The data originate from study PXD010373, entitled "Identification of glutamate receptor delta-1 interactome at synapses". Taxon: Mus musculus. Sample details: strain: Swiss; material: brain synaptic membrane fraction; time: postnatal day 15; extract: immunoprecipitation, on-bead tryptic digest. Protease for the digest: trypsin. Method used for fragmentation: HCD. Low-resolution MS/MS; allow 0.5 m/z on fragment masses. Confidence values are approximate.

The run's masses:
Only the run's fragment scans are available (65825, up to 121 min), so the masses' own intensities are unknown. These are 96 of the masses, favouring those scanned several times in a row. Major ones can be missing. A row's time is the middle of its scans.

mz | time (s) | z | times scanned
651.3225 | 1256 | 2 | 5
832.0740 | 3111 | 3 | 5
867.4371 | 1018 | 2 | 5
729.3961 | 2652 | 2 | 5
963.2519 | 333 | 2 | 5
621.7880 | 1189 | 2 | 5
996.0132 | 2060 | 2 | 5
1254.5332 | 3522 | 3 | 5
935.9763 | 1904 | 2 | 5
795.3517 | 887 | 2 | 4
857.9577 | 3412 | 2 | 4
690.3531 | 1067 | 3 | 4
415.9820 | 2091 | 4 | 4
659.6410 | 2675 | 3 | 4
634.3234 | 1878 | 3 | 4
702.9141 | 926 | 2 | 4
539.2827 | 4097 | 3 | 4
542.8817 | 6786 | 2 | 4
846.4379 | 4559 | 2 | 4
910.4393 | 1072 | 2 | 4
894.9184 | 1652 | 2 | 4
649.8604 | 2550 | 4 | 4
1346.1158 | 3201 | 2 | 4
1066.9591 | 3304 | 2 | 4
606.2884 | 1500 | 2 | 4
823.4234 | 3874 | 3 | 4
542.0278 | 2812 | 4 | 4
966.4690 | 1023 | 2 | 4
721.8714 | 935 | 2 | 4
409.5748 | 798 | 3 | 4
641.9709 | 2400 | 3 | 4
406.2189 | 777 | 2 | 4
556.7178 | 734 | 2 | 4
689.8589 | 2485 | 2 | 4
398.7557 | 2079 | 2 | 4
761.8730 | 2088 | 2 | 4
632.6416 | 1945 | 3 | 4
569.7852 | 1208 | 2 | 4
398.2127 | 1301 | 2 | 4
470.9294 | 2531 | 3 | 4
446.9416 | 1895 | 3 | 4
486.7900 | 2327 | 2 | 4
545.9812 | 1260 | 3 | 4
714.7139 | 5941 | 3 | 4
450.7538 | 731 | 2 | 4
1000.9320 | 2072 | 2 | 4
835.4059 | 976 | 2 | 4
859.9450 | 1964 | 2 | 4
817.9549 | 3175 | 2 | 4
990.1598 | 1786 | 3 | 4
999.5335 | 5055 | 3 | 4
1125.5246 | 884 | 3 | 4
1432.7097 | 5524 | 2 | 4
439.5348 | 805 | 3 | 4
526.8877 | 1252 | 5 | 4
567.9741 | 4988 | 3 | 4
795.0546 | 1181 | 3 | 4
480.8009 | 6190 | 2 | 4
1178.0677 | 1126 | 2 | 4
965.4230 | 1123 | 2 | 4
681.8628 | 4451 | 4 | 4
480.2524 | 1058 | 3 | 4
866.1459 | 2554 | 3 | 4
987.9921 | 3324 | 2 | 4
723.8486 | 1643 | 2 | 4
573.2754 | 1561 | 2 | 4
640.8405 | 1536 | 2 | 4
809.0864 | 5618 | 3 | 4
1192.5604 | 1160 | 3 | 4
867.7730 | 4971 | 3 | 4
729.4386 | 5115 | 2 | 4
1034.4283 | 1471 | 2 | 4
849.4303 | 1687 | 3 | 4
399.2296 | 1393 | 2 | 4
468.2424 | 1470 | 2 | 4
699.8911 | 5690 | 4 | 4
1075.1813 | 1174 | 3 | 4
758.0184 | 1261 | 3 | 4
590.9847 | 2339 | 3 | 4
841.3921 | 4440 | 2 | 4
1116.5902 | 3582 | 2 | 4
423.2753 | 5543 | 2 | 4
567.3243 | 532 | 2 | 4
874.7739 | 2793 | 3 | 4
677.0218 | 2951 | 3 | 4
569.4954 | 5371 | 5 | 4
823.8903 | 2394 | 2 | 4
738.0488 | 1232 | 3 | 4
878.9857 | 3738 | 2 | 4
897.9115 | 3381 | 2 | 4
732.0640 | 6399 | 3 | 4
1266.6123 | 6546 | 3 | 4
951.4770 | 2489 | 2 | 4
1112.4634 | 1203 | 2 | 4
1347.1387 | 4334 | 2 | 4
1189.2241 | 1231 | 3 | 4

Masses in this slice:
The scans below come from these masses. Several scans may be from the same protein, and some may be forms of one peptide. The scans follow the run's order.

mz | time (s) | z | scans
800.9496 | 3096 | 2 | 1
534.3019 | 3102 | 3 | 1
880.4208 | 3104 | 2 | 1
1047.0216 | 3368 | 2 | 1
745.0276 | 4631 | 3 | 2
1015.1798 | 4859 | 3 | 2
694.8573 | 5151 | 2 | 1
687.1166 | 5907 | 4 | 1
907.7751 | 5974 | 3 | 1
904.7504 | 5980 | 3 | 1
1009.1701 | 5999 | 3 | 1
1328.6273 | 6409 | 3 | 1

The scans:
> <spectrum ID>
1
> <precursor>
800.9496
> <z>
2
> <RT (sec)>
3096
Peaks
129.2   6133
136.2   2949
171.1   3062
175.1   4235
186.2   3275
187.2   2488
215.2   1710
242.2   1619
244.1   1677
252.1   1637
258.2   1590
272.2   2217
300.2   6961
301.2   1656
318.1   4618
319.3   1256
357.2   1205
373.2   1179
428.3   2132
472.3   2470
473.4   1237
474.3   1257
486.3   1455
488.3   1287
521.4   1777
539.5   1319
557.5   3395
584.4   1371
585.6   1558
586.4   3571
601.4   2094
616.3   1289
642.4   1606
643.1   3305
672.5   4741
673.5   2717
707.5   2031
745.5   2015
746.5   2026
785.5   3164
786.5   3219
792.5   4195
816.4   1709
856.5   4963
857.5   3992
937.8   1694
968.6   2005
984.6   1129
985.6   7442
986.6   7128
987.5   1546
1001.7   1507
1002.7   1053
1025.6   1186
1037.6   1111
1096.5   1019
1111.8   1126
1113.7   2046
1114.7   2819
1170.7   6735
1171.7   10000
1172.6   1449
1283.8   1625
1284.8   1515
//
First choice: STELGKEAIAEALLR
Confidence: 0.99
Identified fragments:
171.1  b2-H2O
175.1  y1
300.2  b3-H2O
318.1  b3
373.2  b7(2+)
472.3  y4
488.3  b5
557.5  y10(2+)
584.4  y5-NH3
601.4  y5
616.3  b6
642.4  y12(2+)
672.5  y6
673.5  y6 M+1
745.5  b7
785.5  y7
816.4  b8
856.5  y8
968.6  y9-NH3
985.6  y9
1113.7  y10
1170.7  y11
1283.8  y12
1284.8  y12 M+1

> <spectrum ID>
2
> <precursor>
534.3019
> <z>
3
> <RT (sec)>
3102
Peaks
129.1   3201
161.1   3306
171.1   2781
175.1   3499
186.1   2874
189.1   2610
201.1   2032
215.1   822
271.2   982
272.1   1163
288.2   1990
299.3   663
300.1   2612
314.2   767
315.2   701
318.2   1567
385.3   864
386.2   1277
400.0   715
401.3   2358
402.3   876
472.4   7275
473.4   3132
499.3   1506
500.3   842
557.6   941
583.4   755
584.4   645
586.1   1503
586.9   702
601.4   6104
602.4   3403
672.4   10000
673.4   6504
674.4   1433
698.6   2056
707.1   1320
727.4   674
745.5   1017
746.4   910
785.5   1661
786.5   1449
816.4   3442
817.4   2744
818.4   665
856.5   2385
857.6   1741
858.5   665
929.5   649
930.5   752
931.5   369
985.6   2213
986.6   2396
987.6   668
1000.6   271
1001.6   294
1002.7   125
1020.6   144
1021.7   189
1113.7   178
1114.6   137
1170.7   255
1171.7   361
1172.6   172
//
Same neutral mass as scan 1, at another charge and at about the same time. The peaks in common include that scan's y5, y6, y7, y8, y9, y10, y10(2+) and y11.
First choice: STELGKEAIAEALLR
Confidence: 0.99
Identified fragments:
161.1  a2
171.1  b2-H2O
175.1  y1
189.1  b2
271.2  y2-NH3
288.2  y2
300.1  b3-H2O
318.2  b3
401.3  y3
402.3  y3 M+1
472.4  y4
473.4  y4 M+1
557.6  y10(2+)
583.4  y5-H2O
586.1  y11(2+)
601.4  y5
672.4  y6
707.1  y13(2+)
727.4  b7-H2O
745.5  b7
785.5  y7
816.4  b8
856.5  y8
929.5  b9
985.6  y9
1000.6  b10
1113.7  y10
1114.6  y10 M+1
1170.7  y11

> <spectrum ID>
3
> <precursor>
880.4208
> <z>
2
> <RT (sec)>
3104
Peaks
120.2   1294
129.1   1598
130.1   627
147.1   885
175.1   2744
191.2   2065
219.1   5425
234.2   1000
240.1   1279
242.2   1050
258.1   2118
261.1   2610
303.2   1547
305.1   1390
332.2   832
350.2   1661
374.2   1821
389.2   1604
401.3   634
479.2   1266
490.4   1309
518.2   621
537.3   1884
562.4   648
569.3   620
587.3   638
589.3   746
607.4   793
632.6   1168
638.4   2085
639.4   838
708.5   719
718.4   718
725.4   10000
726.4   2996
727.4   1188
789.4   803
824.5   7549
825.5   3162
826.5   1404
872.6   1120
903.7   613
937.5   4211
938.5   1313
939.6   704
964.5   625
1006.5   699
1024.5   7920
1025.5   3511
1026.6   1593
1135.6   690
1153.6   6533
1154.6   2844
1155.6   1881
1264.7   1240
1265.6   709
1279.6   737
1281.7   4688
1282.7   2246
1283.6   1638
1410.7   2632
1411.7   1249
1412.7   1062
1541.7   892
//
First choice: FAMEQESLVSTYAQR
Confidence: 0.99
Identified fragments:
175.1  y1
191.2  a2
219.1  b2
303.2  y2
332.2  b3-H2O
350.2  b3
374.2  y3
479.2  b4
537.3  y4
589.3  b5-H2O
607.4  b5
632.6  y11-H2O(2+)
638.4  y5
639.4  y5 M+1
718.4  b6-H2O
725.4  y6
726.4  y6 M+1
824.5  y7
825.5  y7 M+1
937.5  y8
938.5  y8 M+1
1006.5  y9-H2O
1024.5  y9
1025.5  y9 M+1
1135.6  y10-H2O
1153.6  y10
1154.6  y10 M+1
1264.7  y11-NH3
1265.6  y11-NH3 M+1
1281.7  y11
1282.7  y11 M+1
1410.7  y12
1411.7  y12 M+1
1541.7  y13

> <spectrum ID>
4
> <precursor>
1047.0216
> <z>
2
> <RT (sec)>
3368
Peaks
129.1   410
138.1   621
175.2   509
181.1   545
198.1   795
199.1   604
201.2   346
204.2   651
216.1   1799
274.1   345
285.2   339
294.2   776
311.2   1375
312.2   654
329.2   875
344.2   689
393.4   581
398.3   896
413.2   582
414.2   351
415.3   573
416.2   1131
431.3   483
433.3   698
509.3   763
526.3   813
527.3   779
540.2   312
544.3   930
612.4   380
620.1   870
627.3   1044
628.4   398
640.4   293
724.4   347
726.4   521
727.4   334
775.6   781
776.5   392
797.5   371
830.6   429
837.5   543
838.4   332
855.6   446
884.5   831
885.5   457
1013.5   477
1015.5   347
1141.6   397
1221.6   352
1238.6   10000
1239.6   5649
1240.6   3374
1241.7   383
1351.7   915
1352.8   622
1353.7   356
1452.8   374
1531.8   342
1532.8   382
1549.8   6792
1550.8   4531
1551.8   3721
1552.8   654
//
First choice: LSQSQPTLPQESAVSFSMR
Confidence: 0.99
Identified fragments:
175.2  y1
201.2  b2
311.2  b3-H2O
329.2  b3
393.4  y3
398.3  b4-H2O
416.2  b4
526.3  b5-H2O
540.2  y4
544.3  b5
620.1  y11(2+)
627.3  y5
628.4  y5 M+1
724.4  b7-H2O
726.4  y6
775.6  y14(2+)
797.5  y7
837.5  b8-H2O
855.6  b8
884.5  y8
885.5  y8 M+1
1013.5  y9
1141.6  y10
1221.6  y11-NH3
1238.6  y11
1239.6  y11 M+1
1351.7  y12
1352.8  y12 M+1
1452.8  y13
1531.8  y14-H2O
1532.8  y14-NH3
1549.8  y14
1550.8  y14 M+1

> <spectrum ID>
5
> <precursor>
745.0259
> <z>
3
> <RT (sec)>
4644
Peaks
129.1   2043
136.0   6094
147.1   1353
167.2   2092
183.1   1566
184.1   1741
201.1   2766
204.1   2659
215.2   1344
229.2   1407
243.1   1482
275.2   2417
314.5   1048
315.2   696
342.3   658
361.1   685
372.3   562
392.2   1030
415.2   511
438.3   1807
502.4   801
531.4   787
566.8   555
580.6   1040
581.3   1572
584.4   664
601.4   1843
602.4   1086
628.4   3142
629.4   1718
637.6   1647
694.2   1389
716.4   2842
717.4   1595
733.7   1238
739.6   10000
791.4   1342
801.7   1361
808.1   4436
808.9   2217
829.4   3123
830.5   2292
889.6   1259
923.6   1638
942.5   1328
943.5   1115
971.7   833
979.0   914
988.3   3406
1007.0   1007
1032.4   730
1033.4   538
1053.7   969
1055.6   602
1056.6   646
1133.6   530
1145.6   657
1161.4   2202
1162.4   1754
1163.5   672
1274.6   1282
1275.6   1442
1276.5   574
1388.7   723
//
First choice: QMENEGRGFELLLDYYAGK
Confidence: 0.99
Identified fragments:
129.1  y1-H2O or y3-H2O(2+)
136.0  Imm-Y
147.1  y1
204.1  y2
243.1  b2-NH3
275.2  y3
361.1  a3
372.3  b3-NH3
415.2  y7(2+)
438.3  y4
601.4  y5
716.4  y6
717.4  y6 M+1
801.7  y14(2+)
808.1  b14-H2O(2+)
829.4  y7
889.6  b15-H2O(2+)
942.5  y8
1032.4  b9-NH3
1033.4  b9-NH3 M+1
1055.6  y9
1274.6  b11-NH3
1388.7  y12

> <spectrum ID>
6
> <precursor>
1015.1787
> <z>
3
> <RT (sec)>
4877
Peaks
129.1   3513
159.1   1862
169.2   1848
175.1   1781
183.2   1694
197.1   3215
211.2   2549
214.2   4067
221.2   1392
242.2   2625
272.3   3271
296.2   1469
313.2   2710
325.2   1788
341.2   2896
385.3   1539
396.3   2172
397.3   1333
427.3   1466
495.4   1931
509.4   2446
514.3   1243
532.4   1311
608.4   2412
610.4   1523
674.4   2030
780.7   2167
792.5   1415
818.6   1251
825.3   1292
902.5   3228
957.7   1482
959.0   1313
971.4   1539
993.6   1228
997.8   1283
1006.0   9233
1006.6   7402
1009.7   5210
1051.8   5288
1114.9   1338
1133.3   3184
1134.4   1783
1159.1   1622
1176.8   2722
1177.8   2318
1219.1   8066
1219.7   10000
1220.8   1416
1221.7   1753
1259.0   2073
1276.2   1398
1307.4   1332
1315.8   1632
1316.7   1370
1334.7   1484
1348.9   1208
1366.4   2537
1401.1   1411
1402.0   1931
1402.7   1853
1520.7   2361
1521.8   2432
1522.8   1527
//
First choice: QLATNYSYPENIKGELETSQMLFIPR at M+1
Confidence: 0.65
Also possible: QLATNYSYPEN(deam)IKGELETSQMLFIPR (0.10); QLATN(deam)YSYPENIKGELETSQMLFIPR (0.10); none of these (0.15)
Identified fragments (top candidate):
175.1  y1
214.2  a2
242.2  b2
272.3  y2
296.2  b3-NH3
313.2  b3
385.3  y3
396.3  b4-H2O
514.3  y4-H2O
532.4  y4
674.4  b6-NH3
825.3  y14(2+)
902.5  b16-H2O(2+)
1051.8  y18(2+)
1133.3  y19(2+)
1176.8  y20(2+)
1221.7  y10
1334.7  y11
1401.1  y24(2+)
1520.7  y13
1521.8  y13 M+1

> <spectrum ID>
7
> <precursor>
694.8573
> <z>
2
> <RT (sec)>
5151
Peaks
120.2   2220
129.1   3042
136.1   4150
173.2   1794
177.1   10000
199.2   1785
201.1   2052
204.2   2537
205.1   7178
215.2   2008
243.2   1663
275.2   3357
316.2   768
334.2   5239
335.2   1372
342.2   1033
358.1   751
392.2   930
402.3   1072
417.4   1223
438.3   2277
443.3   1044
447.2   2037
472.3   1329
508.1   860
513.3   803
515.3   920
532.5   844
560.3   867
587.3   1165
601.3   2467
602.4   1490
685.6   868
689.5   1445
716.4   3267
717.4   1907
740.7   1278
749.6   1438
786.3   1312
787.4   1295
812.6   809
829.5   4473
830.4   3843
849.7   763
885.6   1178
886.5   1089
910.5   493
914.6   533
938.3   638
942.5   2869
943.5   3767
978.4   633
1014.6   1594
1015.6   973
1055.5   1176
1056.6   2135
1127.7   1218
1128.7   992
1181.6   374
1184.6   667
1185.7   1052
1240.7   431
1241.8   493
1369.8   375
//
Relative to scan 5, the neutral mass is about 844.36 Da lighter. Recurring here: that scan's y2, y3, y4, y5, y6, y7, y8 and y9.
First choice: GFELLLDYYAGK
Confidence: 0.99
Identified fragments:
120.2  Imm-F
129.1  y1-H2O
136.1  Imm-Y
177.1  a2
204.2  y2
205.1  b2
275.2  y3
316.2  b3-H2O
334.2  b3
438.3  y4
447.2  b4
532.5  a5
560.3  b5
601.3  y5
716.4  y6
717.4  y6 M+1
829.5  y7
942.5  y8
1055.5  y9
1184.6  y10
1185.7  b10

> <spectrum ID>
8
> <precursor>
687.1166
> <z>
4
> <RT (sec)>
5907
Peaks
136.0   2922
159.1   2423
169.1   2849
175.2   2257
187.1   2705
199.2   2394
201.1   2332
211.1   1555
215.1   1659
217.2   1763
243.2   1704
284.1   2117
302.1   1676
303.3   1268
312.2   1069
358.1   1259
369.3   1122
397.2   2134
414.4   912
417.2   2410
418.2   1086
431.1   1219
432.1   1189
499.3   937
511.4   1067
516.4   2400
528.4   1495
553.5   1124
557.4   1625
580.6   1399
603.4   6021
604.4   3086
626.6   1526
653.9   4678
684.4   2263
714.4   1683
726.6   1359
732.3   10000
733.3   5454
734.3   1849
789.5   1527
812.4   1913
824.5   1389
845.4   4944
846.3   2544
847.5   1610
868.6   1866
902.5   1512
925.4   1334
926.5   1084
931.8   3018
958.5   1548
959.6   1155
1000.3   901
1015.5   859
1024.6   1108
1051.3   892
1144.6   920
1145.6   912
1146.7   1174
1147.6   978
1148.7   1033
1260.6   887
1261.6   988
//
First choice: EATLILARPDAYSSLGELLESVNQR
Confidence: 0.99
Identified fragments:
136.0  Imm-Y
175.2  y1
201.1  b2
302.1  b3
303.3  y2
417.2  y3
499.3  y4-NH3
516.4  y4
528.4  b5
603.4  y5
604.4  y5 M+1
714.4  y6-H2O
732.3  y6
733.3  y6 M+1
845.4  y7
846.3  y7 M+1
868.6  b8
958.5  y8
959.6  y8 M+1
1144.6  y10

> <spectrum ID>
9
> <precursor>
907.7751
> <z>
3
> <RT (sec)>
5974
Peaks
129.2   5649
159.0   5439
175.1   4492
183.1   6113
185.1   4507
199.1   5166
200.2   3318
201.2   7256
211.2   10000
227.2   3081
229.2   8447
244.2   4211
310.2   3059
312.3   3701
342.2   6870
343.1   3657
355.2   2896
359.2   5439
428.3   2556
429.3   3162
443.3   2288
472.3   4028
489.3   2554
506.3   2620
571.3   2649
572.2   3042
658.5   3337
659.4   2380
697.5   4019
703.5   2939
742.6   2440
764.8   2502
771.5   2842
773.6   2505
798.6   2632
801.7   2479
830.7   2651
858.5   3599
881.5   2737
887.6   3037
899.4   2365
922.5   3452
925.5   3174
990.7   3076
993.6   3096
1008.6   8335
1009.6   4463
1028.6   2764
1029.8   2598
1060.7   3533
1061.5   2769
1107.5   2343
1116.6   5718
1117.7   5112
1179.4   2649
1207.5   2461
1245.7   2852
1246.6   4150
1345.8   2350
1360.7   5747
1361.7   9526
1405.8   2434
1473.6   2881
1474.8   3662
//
First choice: SGTDQITNMLIHETWASSIEALM(ox)R at M+1
Confidence: 0.90
Identified fragments:
159.0  Imm-W
175.1  y1
489.3  b5 or y4-NH3
506.3  y4
703.5  b7
764.8  y13-H2O(2+)
771.5  b14(2+)
773.6  y13(2+)
830.7  y14(2+)
922.5  y8
993.6  y9
1116.6  y19(2+)
1179.4  y10

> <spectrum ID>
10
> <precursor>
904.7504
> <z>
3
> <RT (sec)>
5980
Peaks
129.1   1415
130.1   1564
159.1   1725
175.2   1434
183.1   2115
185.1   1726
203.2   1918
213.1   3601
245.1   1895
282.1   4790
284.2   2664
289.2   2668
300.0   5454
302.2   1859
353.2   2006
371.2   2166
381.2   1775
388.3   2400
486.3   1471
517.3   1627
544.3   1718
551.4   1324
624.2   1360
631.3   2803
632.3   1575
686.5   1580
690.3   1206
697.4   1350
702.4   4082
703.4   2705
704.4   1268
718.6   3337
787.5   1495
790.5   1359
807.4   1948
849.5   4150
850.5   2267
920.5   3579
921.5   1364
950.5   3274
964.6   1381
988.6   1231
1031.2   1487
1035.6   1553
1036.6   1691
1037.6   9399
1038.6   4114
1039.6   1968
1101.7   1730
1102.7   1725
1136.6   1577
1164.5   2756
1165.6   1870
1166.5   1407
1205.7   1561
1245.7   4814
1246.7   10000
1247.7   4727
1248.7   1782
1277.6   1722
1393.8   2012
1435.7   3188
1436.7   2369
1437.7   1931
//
First choice: VMDESMNLEDIPDSVSTFANEVAAK
Confidence: 0.99
Identified fragments:
129.1  y1-H2O
203.2  a2
213.1  b2-H2O
289.2  y3
371.2  y4-NH3
388.3  y4
517.3  y5
544.3  b5-H2O
631.3  y6
702.4  y7
718.6  y14(2+)
807.4  b7
849.5  y8
850.5  y8 M+1
920.5  b8
921.5  b8 M+1
950.5  y9
1037.6  y10
1038.6  y10 M+1
1136.6  y11
1164.5  b10
1165.6  b10 M+1
1277.6  b11
1435.7  y14
1436.7  y14 M+1

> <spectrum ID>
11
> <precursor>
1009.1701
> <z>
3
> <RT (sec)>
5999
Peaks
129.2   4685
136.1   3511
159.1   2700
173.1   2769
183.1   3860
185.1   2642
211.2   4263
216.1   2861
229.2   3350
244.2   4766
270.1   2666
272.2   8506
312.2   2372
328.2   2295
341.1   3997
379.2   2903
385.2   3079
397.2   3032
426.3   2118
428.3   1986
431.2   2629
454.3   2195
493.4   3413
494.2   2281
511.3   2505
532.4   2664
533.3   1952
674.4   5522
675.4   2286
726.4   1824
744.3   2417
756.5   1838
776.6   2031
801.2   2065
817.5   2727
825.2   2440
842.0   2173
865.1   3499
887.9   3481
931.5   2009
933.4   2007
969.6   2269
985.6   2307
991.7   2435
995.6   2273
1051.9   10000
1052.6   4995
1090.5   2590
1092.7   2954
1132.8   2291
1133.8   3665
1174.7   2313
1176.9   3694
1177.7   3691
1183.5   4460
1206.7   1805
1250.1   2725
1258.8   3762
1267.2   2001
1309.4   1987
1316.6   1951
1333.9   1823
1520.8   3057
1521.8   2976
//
First choice: (pyro)-QLATNYSYPENIKGELETSQMLFIPR
Confidence: 0.98
Identified fragments:
136.1  Imm-Y
272.2  y2
379.2  b4-H2O
385.2  y3
397.2  b4
511.3  b5
532.4  y4
674.4  b6
675.4  b6 M+1
744.3  b7-NH3 or b13-H2O(2+)
776.6  y6
825.2  y14(2+)
1051.9  y18(2+)
1052.6  b19-H2O(2+)
1092.7  y9
1176.9  y20(2+)
1520.8  y13
1521.8  y13 M+1

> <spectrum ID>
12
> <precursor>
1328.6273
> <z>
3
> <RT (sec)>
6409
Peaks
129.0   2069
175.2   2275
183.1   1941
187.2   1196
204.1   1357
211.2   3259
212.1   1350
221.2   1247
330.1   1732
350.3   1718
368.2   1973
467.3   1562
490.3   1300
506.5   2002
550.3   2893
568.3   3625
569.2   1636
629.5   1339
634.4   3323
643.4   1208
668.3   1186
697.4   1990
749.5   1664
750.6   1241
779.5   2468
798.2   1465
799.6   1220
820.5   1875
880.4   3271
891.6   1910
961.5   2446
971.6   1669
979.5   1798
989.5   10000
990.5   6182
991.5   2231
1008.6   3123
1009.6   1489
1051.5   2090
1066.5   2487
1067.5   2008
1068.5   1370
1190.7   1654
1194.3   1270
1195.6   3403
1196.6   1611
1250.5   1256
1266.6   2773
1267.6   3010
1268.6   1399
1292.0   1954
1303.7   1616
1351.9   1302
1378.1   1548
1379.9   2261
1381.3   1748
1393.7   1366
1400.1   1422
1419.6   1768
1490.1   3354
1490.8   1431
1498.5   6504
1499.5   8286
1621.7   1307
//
First choice: DHDVTPNPLPPVQNGEASTGEYATNLAESVMQDAFIR
Confidence: 0.90
Identified fragments:
175.2  y1
368.2  b3
467.3  b4
490.3  y8(2+)
506.5  y4
550.3  b5-H2O
568.3  b5
569.2  b5 M+1
749.5  y6
779.5  b7
798.2  y14(2+)
880.4  y7
891.6  b17(2+)
961.5  y8-H2O or a9
971.6  b9-H2O
979.5  y8
989.5  b9
990.5  b9 M+1
1066.5  y9
1067.5  y9 M+1
1195.6  y10
1196.6  y10 M+1
1266.6  y11
1351.9  y25(2+)
1393.7  b13-NH3
1498.5  y28(2+)

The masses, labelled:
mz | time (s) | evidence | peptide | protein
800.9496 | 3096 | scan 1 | STELGKEAIAEALLR | Sphkap
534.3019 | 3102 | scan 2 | STELGKEAIAEALLR | Sphkap
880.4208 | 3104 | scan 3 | FAMEQESLVSTYAQR | Sphkap
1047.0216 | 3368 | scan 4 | LSQSQPTLPQESAVSFSMR | Sphkap
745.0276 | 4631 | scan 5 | QMENEGRGFELLLDYYAGK | Sphkap
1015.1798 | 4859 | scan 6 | QLATNYSYPENIKGELETSQMLFIPR at M+1 (modification uncertain) | Sphkap
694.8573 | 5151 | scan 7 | GFELLLDYYAGK | Sphkap
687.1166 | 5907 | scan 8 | EATLILARPDAYSSLGELLESVNQR | Sphkap
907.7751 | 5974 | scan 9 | SGTDQITNMLIHETWASSIEALM(ox)R at M+1 | Sphkap
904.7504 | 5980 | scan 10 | VMDESMNLEDIPDSVSTFANEVAAK | Sphkap
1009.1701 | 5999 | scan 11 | (pyro)-QLATNYSYPENIKGELETSQMLFIPR | Sphkap
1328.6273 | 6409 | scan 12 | DHDVTPNPLPPVQNGEASTGEYATNLAESVMQDAFIR | Sphkap

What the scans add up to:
- Scans 1, 2, 3, 4, 5, 6, 7, 8, 9, 10, 11 and 12: 10 peptides of A-kinase anchor protein SPHKAP (Sphkap, Q6NSW3). These scans cover residues 315-340, 367-422, 515-529, 607-646, 1006-1030, 1121-1139 and 1281-1304 of its 1687 residues.